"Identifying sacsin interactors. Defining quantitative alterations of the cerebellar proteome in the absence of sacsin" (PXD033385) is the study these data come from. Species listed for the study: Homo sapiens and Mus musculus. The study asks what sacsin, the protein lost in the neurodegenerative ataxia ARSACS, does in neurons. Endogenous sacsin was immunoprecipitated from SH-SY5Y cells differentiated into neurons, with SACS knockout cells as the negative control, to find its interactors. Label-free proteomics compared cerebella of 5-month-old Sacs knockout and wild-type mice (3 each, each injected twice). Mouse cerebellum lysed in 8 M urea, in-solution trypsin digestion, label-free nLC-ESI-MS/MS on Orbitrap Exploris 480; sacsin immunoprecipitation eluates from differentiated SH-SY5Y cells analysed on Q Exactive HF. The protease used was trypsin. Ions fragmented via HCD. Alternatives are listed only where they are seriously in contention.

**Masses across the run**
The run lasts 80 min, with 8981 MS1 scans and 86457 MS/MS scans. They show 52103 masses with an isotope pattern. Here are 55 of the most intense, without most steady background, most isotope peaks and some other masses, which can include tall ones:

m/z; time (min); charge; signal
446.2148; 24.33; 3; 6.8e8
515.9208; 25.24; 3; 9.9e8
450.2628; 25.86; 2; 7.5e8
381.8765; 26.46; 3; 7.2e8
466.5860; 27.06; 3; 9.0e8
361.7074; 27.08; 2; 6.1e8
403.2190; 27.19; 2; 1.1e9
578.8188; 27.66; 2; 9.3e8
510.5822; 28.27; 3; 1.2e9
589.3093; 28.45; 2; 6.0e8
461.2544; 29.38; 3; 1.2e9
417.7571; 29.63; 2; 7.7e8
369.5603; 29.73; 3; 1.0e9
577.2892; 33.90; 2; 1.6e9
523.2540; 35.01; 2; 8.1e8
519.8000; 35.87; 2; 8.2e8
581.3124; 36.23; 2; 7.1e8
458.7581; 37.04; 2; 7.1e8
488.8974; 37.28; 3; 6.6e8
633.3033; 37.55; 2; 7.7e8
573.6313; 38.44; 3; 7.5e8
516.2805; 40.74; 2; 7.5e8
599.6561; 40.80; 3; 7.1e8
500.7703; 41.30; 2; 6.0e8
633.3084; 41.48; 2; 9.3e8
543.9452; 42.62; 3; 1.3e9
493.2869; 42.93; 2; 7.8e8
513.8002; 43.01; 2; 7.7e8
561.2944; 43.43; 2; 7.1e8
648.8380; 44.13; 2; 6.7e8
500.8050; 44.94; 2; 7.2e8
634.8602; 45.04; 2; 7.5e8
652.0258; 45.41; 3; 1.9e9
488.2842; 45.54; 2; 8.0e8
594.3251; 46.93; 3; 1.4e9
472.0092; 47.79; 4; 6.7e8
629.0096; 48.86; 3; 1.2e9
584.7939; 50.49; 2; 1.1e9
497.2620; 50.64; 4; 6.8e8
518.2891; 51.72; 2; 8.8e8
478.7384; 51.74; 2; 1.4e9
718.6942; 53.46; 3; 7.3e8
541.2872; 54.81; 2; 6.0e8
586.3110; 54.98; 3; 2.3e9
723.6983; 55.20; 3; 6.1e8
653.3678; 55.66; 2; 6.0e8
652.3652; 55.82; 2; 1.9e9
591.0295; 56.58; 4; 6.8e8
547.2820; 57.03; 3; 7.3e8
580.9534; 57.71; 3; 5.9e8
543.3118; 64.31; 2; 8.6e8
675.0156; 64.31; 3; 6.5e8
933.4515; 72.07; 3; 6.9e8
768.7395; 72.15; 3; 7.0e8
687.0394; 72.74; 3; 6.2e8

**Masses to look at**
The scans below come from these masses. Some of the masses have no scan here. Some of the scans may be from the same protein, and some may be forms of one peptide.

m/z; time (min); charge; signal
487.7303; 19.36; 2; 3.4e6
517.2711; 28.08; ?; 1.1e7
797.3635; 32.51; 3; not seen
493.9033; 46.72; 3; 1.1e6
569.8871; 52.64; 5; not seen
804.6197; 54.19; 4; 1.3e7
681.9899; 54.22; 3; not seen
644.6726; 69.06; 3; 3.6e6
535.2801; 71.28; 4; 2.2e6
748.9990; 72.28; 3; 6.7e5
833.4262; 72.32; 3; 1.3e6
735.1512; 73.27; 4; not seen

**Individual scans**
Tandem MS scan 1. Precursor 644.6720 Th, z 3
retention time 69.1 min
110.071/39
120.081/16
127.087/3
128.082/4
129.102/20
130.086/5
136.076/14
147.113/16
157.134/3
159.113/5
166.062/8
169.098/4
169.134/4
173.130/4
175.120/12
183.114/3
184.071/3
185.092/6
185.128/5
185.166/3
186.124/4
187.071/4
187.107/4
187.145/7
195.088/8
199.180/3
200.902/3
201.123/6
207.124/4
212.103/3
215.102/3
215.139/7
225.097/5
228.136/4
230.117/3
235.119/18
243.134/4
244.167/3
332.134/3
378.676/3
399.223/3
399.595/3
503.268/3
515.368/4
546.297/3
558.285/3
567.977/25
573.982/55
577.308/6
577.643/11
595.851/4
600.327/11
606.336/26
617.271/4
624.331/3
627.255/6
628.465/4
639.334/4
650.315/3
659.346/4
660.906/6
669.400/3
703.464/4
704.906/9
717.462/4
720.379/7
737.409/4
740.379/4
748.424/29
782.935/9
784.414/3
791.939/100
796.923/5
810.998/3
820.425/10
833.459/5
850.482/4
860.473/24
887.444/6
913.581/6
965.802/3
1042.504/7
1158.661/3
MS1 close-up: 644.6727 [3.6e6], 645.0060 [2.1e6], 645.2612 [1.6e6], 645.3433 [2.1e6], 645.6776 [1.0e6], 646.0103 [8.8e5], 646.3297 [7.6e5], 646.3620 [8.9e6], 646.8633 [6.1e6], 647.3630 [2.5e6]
Assigned peaks: 175.120 [y1 +R], 737.409 [y6], 850.482 [y7 +I], 595.851 [y10^2 +LNL], 669.400 [y11^2 +F], 704.906 [y12^2 +A], 748.424 [y13^2 +S], 791.939 [y14^2 +S], 860.473 [y15^2 +H], 573.982 [y15^3], 606.336 [y16^3 +P], 720.379 [y6-NH3], 833.459 [y7-NH3], 782.935 [y14-H2O^2], 332.134 [b3-H2O], 185.092 [a2], 159.113 [int(VS-CO)], 169.098 [int(VS-H2O)], 187.107 [int(VS)], 207.124 [int(PH-CO)], 225.097 [int(HS)], 228.136 [int(LN)], 235.119 [int(PH)], 110.071 [immonium H], 120.081 [immonium F], 136.076 [immonium Y]
Matches:
1. DPHSSAFLNLIGYVSRR [99%]
Source protein: Biliverdin reductase A (Blvra, Q9CY64)

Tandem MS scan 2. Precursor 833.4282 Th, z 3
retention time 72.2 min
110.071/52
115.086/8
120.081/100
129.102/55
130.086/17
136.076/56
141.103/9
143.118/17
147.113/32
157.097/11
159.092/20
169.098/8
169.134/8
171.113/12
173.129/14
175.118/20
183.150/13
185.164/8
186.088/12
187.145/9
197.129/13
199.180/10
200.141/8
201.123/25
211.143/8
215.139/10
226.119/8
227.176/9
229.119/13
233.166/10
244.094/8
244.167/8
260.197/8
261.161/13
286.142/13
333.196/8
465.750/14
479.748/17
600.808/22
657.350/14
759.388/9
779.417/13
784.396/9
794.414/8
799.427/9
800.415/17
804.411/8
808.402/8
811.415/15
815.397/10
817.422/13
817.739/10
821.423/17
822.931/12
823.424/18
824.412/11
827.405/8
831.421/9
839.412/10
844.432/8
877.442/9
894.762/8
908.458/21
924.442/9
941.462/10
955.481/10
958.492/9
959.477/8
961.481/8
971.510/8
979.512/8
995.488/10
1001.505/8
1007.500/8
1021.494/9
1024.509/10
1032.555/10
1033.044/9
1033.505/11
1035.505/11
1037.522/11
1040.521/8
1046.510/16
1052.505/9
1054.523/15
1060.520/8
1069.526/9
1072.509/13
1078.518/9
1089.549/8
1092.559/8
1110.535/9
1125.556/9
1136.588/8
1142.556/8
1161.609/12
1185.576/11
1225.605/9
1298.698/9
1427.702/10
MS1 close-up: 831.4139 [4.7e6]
Assigned peaks: 147.113 [y1 +K], 260.197 [y2 +L], 941.462 [y7], 1072.509 [y8 +M], 1185.576 [y9 +L], 1427.702 [y11 +EL], 821.423 [b7], 958.492 [b8 +H], 479.748 [b8^2], 600.808 [b10^2 +IE], 657.350 [b11^2 +L], 779.417 [b13^2 +LM], 908.458 [b15^2 +EE], 1046.510 [b17^2 +FE], 129.102 [y1-H2O], 130.086 [y1-NH3], 794.414 [y6-H2O], 924.442 [y7-NH3], 959.477 [y15-H2O^2], 804.411 [b7-NH3], 1054.523 [b9-NH3], 1037.522 [b17-H2O^2], 110.071 [immonium H], 120.081 [immonium F]
Matches:
1. GRVLHEEHIELLMEEFEFLK [99%]
Source protein: Biliverdin reductase A (Blvra, Q9CY64)

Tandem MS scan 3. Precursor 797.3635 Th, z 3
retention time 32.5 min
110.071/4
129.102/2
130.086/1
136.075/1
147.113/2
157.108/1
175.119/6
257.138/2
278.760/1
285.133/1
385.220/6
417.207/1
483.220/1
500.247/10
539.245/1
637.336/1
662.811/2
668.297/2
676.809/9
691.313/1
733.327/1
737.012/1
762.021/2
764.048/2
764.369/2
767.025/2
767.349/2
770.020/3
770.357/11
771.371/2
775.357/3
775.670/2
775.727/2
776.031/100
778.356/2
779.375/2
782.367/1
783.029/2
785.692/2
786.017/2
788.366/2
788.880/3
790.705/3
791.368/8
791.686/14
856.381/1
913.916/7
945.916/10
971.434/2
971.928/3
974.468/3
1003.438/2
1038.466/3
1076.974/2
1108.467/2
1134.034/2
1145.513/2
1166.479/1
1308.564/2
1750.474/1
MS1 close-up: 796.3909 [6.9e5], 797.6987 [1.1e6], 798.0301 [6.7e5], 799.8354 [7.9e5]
Assigned peaks: 175.119 [y1 +R], 691.313 [y5], 778.356 [y6 +S], 1038.466 [y8 +LM[+15.9949]], 945.916 [y15^2], 1003.438 [y16^2 +D], 385.220 [b3 +RID], 500.247 [b4 +D], 676.809 [b11^2], 1108.467 [b18^2], 157.108 [y1-H2O], 257.138 [y4-H2O^2], 974.468 [y8-CH4SO], 913.916 [y15-CH4SO^2], 483.220 [b4-NH3], 417.207 [b7-NH3^2], 668.297 [b11-NH3^2], 971.434 [b16-NH3^2], 776.031 [parent-CH4SO^3], 791.368 [parent-H2O^3], 791.686 [parent-NH3^3], 110.071 [immonium H], 971.928 [b16-NH3^2 M+1]
Matches:
1. RIDDGHRLC[+57.0215]NDLM[+15.9949]SC[+57.0215]VQER [90%]
Source protein: Protein kinase C and casein kinase substrate in neurons protein 1 (Pacsin1, Q61644)

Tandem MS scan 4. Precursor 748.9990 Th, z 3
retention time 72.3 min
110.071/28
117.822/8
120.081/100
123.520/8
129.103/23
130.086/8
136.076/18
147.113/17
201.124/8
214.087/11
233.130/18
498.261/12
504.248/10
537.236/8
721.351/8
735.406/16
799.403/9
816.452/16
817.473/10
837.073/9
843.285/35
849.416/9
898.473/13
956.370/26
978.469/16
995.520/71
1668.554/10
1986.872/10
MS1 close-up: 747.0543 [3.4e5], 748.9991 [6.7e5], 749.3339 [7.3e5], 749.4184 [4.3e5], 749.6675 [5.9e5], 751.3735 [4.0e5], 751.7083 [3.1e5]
Assigned peaks: 147.113 [y1 +K], 735.406 [y6], 898.473 [y7 +Y], 995.520 [y8 +P], 498.261 [y8^2], 843.285 [b7], 956.370 [b8 +L], 129.103 [y1-H2O], 130.086 [y1-NH3], 537.236 [int(PYFE)], 120.081 [immonium F], 136.076 [immonium Y]
Matches:
1. M[+15.9949]SNYDTDLFM[+15.9949]PYFEAIQK [90%]
Source protein: Alanine--tRNA ligase, cytoplasmic (Aars1, Q8BGQ7)

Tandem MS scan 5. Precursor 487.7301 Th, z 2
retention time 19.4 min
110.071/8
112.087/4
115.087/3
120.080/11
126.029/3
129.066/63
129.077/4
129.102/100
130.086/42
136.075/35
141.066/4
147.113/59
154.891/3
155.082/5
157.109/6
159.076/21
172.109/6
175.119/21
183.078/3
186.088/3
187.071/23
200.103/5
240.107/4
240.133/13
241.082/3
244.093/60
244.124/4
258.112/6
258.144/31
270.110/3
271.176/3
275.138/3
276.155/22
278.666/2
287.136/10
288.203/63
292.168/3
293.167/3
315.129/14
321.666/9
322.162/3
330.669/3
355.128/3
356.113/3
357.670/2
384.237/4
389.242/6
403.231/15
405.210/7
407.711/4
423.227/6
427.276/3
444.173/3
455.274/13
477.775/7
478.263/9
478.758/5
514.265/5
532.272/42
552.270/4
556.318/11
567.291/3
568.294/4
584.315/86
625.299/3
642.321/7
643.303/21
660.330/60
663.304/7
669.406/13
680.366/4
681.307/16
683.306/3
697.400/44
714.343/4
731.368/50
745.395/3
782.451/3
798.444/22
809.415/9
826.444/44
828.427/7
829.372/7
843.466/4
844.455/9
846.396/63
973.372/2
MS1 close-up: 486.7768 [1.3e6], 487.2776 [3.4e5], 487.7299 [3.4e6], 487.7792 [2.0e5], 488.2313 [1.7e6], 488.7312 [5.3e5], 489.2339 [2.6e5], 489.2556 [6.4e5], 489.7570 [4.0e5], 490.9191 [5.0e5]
Assigned peaks: 175.119 [y1 +R], 288.203 [y2 +L], 403.231 [y3 +D], 532.272 [y4 +E], 660.330 [y5 +Q], 330.669 [y5^2], 731.368 [y6 +A], 846.396 [y7 +D], 129.066 [b2 +GA], 244.093 [b3 +D], 315.129 [b4 +A], 157.109 [y1-H2O], 271.176 [y2-NH3], 514.265 [y4-H2O], 642.321 [y5-H2O], 643.303 [y5-NH3], 321.666 [y5-H2O^2], 714.343 [y6-NH3], 357.670 [y6-NH3^2], 829.372 [y7-NH3], 287.136 [a4], 444.173 [int(DAQE)], 112.087 [immonium R-NH3]
Matches:
1. GADAQEDLR [99%]
Source protein: Protein kinase C and casein kinase substrate in neurons protein 1 (Pacsin1, Q61644)

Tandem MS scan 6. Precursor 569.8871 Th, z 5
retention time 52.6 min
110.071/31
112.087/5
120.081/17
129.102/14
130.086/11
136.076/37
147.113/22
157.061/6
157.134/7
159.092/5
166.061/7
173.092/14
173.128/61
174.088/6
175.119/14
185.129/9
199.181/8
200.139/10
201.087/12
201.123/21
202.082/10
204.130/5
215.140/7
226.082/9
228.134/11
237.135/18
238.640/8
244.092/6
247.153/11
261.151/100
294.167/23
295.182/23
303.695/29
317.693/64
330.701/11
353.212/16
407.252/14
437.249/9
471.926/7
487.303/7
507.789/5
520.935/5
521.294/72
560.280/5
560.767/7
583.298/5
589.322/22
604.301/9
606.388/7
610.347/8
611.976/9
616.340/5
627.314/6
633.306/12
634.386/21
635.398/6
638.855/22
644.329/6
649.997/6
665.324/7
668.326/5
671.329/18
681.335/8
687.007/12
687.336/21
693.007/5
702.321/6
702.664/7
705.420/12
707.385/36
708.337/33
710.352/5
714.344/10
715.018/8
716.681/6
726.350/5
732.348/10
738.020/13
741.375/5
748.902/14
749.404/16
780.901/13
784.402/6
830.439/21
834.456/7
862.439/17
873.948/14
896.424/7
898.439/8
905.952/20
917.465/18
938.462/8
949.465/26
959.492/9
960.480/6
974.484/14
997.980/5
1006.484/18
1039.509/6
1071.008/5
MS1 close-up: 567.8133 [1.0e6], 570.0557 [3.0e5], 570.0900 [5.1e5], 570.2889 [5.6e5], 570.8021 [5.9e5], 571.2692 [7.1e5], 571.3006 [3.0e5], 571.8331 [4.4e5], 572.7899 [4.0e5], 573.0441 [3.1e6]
Assigned peaks: 175.119 [y1 +R], 487.303 [y4 +QAI], 616.340 [y5 +E], 507.789 [y8^2 +REL], 589.322 [y9^2 +Y], 638.855 [y10^2 +V], 707.385 [y11^2 +H], 471.926 [y11^3], 780.901 [y12^2 +M[+15.9949]], 520.935 [y12^3], 862.439 [y13^2 +Y], 905.952 [y14^2 +S], 604.301 [y14^3], 949.465 [y15^2 +S], 633.306 [y15^3], 1006.484 [y16^2 +N], 671.329 [y16^3], 1071.008 [y17^2 +E], 714.344 [y17^3], 738.020 [y18^3 +A], 294.167 [b2 +RH], 407.252 [b3 +L], 204.130 [b3^2], 521.294 [b4 +N], 261.151 [b4^2], 634.386 [b5 +L], 317.693 [b5^2], 705.420 [b6 +A], 353.212 [b6^2], 834.456 [b7 +E], 748.902 [y12-CH4SO^2], 830.439 [y13-CH4SO^2], 873.948 [y14-CH4SO^2], 917.465 [y15-CH4SO^2], 974.484 [y16-CH4SO^2], 997.980 [y16-NH3^2], 606.388 [a5], 157.134 [int(LA-CO)], 173.092 [int(AE-CO)], 174.088 [int(NS-CO)], 185.129 [int(LA)], 200.139 [int(LN-CO)], 201.087 [int(AE)], 202.082 [int(NS)], 226.082 [int(EN-H2O)], 228.134 [int(LN)], 237.135 [int(HV)], 244.092 [int(EN)], 110.071 [immonium H], 112.087 [immonium R-NH3], 136.076 [immonium Y], 749.404 [y12-CH4SO^2 M+1]
Matches:
1. RHLNLAENSSYM[+15.9949]HVYRELEQAIR [99%]
Source protein: Protein kinase C and casein kinase substrate in neurons protein 1 (Pacsin1, Q61644)

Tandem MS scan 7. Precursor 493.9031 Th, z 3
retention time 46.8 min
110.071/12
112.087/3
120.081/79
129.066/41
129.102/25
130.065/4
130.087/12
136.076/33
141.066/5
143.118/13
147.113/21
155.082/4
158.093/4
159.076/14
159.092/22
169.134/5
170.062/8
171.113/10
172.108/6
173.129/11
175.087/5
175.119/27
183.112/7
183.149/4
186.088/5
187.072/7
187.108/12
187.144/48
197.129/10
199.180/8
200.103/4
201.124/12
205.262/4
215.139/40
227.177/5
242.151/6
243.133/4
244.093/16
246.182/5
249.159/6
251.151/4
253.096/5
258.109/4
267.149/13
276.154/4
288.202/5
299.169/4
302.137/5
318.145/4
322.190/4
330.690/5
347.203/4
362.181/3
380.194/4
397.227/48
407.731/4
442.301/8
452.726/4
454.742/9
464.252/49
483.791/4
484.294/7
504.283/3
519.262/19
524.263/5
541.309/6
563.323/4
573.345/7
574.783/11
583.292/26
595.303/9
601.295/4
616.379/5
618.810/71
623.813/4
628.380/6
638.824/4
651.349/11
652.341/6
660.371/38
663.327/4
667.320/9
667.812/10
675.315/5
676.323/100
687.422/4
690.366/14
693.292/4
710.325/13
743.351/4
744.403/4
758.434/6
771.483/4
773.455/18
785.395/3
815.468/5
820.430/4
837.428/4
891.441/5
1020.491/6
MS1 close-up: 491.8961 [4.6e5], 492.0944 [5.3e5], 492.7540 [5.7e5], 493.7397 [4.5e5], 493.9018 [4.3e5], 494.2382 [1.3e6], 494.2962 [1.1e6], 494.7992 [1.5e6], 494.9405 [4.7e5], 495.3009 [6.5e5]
Compared with scan 5, the neutral mass is about 505.24 Da heavier. The peaks in common include scan 5's b2, b3 and y1. Moved by the same mass, divided by the ion's charge: that scan's y5^2 to 583.292 (y8^2 here).
Assigned peaks: 175.119 [y1 +R], 322.190 [y2 +F], 524.263 [y3 +W[+15.9949]], 397.227 [y5^2 +LR], 454.742 [y6^2 +D], 519.262 [y7^2 +E], 583.292 [y8^2 +Q], 618.810 [y9^2 +A], 676.323 [y10^2 +D], 129.066 [b2 +GA], 244.093 [b3 +D], 158.093 [y1-NH3], 891.441 [y6-NH3], 1020.491 [y7-NH3], 574.783 [y8-NH3^2], 667.320 [y10-H2O^2], 667.812 [y10-NH3^2], 159.076 [int(AD-CO)], 172.108 [int(AQ-CO)], 187.072 [int(AD)], 200.103 [int(AQ)], 258.109 [int(QE)], 112.087 [immonium R-NH3], 120.081 [immonium F], 159.092 [immonium W]
Matches:
1. GADAQEDLRW[+15.9949]FR [90%]
Source protein: Protein kinase C and casein kinase substrate in neurons protein 1 (Pacsin1, Q61644)

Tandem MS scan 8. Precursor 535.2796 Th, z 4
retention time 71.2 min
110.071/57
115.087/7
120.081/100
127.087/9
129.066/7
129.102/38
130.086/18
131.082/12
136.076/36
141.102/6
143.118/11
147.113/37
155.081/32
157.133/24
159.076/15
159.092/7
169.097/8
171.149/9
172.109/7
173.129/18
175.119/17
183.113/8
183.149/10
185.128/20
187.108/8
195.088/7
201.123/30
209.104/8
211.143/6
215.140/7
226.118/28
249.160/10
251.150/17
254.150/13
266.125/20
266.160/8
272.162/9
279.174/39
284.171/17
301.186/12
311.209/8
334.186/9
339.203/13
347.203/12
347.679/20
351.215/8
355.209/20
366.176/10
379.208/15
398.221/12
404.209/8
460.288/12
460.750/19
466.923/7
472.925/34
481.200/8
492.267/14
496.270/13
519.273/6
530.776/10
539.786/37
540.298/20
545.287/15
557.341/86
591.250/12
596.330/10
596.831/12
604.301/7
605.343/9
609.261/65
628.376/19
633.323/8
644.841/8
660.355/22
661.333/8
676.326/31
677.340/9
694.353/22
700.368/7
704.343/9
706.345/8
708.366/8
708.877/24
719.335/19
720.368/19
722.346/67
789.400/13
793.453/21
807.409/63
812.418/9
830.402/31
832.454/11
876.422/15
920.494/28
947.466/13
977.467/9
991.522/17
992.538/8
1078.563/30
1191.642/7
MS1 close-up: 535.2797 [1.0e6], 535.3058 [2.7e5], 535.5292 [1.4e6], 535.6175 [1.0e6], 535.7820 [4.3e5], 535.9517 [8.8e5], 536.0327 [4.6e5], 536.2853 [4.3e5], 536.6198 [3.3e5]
Assigned peaks: 175.119 [y1 +R], 172.109 [y3^2 +AP], 876.422 [y8], 947.466 [y9 +A], 530.776 [y10^2 +L], 1078.563 [b9], 539.786 [b9^2], 1191.642 [b10 +L], 596.330 [b10^2], 120.081 [immonium F], 136.076 [immonium Y], 596.831 [b10^2 M+1]
Matches:
1. QYLARFLEGLALDM[+15.9949]GTAPR [45%]
Source protein: Protein Bop (RTL10, Q7L3V2, Homo sapiens), if the peptide is right
Likely co-fragmented peptide: LHFFMPGFAPLTAR/3 at m/z 535.62, with 251.150 [b2], 347.203 [y3], 398.221 [b3], 460.288 [y4], 545.287 [b4], 557.341 [y5], 628.376 [y6], 676.326 [b5], 830.402 [b7], 977.467 [b8]

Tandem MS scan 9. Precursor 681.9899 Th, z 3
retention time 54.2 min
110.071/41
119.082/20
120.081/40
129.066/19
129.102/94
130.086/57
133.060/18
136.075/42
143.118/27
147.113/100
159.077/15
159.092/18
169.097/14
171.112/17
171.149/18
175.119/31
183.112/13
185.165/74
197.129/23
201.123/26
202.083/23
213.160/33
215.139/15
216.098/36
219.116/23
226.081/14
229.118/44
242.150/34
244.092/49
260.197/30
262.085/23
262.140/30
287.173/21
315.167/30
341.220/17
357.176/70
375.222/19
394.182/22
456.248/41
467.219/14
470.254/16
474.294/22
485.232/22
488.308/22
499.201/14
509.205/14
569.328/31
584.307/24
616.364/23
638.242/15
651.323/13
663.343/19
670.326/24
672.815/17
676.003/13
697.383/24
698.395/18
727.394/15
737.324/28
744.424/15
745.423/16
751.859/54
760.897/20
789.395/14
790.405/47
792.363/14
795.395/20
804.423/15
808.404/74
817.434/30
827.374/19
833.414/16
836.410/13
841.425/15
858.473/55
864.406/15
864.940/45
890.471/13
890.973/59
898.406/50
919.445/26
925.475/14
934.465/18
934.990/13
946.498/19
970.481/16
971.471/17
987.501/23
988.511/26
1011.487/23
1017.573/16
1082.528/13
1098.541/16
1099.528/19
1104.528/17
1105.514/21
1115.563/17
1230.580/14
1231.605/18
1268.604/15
Assigned peaks: 147.113 [y1 +K], 262.140 [y2 +D], 375.222 [y3 +L], 474.294 [y4 +V], 790.405 [y7 +C[+57.0215]GV], 919.445 [y8 +E], 1105.514 [y10 +GQ[+0.9840]], 394.182 [b3 +M[+15.9949]FV], 509.205 [b4 +D], 638.242 [b5 +E], 737.324 [b6 +V], 129.102 [y1-H2O], 130.086 [y1-NH3], 120.081 [immonium F]
Matches:
1. M[+15.9949]FVDEVVTGQ[+0.9840]EC[+57.0215]GVVLDK as its M+2 isotope [60%]
2. M[+15.9949]FVDEVVTGQEC[+57.0215]GVVLDK as its M+3 isotope [30%]
A deamidated peptide is hard to tell from a heavier isotope of the unmodified one.
Source protein: Alanine--tRNA ligase, cytoplasmic (Aars1, Q8BGQ7)

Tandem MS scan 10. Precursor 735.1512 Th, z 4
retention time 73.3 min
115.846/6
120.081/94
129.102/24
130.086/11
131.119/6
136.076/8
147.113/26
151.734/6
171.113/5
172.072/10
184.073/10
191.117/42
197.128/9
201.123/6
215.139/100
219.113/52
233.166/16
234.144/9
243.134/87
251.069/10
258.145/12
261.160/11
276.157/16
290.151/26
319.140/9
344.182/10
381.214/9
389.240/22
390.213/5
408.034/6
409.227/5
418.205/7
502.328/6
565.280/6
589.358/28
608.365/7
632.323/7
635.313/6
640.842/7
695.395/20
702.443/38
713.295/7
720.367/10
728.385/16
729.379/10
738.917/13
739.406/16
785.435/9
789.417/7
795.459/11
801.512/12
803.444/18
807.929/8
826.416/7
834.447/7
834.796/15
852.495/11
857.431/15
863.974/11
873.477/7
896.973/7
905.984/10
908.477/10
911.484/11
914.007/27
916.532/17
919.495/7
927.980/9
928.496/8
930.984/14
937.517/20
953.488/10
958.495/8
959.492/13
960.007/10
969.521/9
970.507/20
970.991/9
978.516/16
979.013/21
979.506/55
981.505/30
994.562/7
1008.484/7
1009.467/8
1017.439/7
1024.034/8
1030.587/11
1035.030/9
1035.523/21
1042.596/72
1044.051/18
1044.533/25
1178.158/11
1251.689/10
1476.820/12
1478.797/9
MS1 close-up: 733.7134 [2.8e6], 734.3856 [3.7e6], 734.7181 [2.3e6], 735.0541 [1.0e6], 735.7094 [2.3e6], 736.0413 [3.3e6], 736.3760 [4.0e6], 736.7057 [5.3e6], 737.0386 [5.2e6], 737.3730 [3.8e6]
Assigned peaks: 147.113 [y1 +K], 234.144 [y2 +S], 381.214 [y3 +F], 1476.820 [y13], 738.917 [y13^2], 795.459 [y14^2 +I], 863.974 [y15^2 +H], 937.517 [y16^2 +F], 1042.596 [y18^2 +PI], 695.395 [y18^3], 785.435 [y21^3 +GNV], 834.447 [y22^3 +F], 219.113 [b2 +FA], 290.151 [b3 +A], 739.406 [b20^3], 129.102 [y1-H2O], 130.086 [y1-NH3], 927.980 [b17-H2O^2], 928.496 [b17-NH3^2], 191.117 [a2], 319.140 [int(FGN)], 120.081 [immonium F]
Matches:
1. FAAFFGNVPIFHIPGRTFPVDILFSK [99%]
Source protein: Pre-mRNA-splicing factor ATP-dependent RNA helicase PRP16 (DHX38, Q92620, Homo sapiens)

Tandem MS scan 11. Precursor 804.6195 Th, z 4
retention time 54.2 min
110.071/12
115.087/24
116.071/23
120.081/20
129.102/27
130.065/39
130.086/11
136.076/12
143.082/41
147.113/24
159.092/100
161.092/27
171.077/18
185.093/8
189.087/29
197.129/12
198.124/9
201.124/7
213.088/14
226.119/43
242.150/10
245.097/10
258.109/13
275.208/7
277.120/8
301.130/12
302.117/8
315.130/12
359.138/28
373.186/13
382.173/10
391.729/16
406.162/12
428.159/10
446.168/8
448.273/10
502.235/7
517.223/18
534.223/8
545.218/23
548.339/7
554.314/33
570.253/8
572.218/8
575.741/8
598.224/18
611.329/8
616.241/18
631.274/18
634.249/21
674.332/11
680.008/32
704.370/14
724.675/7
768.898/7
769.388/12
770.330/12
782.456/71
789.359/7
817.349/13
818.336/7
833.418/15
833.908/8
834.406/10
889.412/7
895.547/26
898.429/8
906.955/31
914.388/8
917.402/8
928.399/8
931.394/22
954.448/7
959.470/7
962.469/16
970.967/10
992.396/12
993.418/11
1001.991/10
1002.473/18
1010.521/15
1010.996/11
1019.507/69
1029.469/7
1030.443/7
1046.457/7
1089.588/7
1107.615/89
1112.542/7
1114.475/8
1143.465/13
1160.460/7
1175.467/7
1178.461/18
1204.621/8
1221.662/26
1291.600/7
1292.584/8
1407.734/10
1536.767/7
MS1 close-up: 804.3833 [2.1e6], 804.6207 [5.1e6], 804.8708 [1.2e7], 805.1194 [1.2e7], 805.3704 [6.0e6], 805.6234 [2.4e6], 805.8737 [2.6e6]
Assigned peaks: 147.113 [y1 +K], 275.208 [y2 +K], 548.339 [y5 +TTA], 782.456 [y7 +PH], 391.729 [y7^2], 895.547 [y8 +L], 448.273 [y8^2], 1107.615 [y10 +PD], 554.314 [y10^2], 1221.662 [y11 +N], 611.329 [y11^2], 1407.734 [y12 +W], 704.370 [y12^2], 1536.767 [y13 +E], 768.898 [y13^2], 833.418 [y14^2 +E], 906.955 [y15^2 +F], 970.967 [y16^2 +Q], 1019.507 [y17^2 +P], 680.008 [y17^3], 1112.542 [y18^2 +W], 1291.600 [y21^2 +PM[+15.9949]N], 189.087 [b2 +ST], 634.249 [b7], 992.396 [b10 +PM[+15.9949]N], 1178.461 [b11 +W], 129.102 [y1-H2O], 130.086 [y1-NH3], 1089.588 [y10-H2O], 1204.621 [y11-NH3], 898.429 [y15-NH3^2], 962.469 [y16-NH3^2], 1010.996 [y17-NH3^2], 171.077 [b2-H2O], 258.109 [b3-H2O], 315.130 [b4-H2O], 570.253 [b7-CH4SO], 616.241 [b7-H2O], 1160.460 [b11-H2O], 161.092 [a2], 185.093 [int(PD-CO)], 198.124 [int(PQ-CO)], 213.088 [int(PD)], 226.119 [int(PQ)], 245.097 [int(M[+15.9949]P)], 277.120 [int(FE)], 301.130 [int(NW)], 302.117 [int(PGM[+15.9949])], 359.138 [int(PM[+15.9949]N)], 373.186 [int(PQF)], 406.162 [int(FEE)], 534.223 [int(QFEE)], 545.218 [int(PM[+15.9949]NW)], 631.274 [int(PQFEE)], 770.330 [int(PM[+15.9949]NWPQ)], 817.349 [int(PQFEEW)], 110.071 [immonium H], 120.081 [immonium F], 159.092 [immonium W]
Matches:
1. STSGPGM[+15.9949]PM[+15.9949]NWPQFEEWNPDLPHTTAKK [99%]
Source protein: Protein kinase C and casein kinase substrate in neurons protein 1 (Pacsin1, Q61644)

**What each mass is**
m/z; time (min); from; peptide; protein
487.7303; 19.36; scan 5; GADAQEDLR; Pacsin1
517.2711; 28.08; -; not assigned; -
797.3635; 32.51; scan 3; RIDDGHRLC[+57.0215]NDLM[+15.9949]SC[+57.0215]VQER; Pacsin1
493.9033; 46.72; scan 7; GADAQEDLRW[+15.9949]FR; Pacsin1
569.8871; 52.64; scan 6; RHLNLAENSSYM[+15.9949]HVYRELEQAIR; Pacsin1
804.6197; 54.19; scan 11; STSGPGM[+15.9949]PM[+15.9949]NWPQFEEWNPDLPHTTAKK; Pacsin1
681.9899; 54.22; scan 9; M[+15.9949]FVDEVVTGQ[+0.9840]EC[+57.0215]GVVLDK as its M+2 isotope (uncertain); Aars1
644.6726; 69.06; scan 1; DPHSSAFLNLIGYVSRR; Blvra
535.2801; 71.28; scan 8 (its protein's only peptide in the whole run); QYLARFLEGLALDM[+15.9949]GTAPR (only a guess); RTL10, if the peptide is right (rests on one peptide)
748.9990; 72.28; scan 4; M[+15.9949]SNYDTDLFM[+15.9949]PYFEAIQK; Aars1
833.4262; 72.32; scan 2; GRVLHEEHIELLMEEFEFLK; Blvra
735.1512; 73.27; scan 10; FAAFFGNVPIFHIPGRTFPVDILFSK; DHX38

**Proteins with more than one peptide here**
- Scans 1 and 2: 2 peptides of Biliverdin reductase A (Blvra, Q9CY64). These scans cover residues 29-45 and 117-136 of its 295 residues.
- Scans 3, 5, 6, 7 and 11: 5 peptides of Protein kinase C and casein kinase substrate in neurons protein 1 (Pacsin1, Q61644). These scans cover residues 28-46 and 251-313 of its 441 residues.
- Scans 4 and 9: 2 peptides of Alanine--tRNA ligase, cytoplasmic (Aars1, Q8BGQ7). These scans cover residues 255-272 and 514-531 of its 968 residues.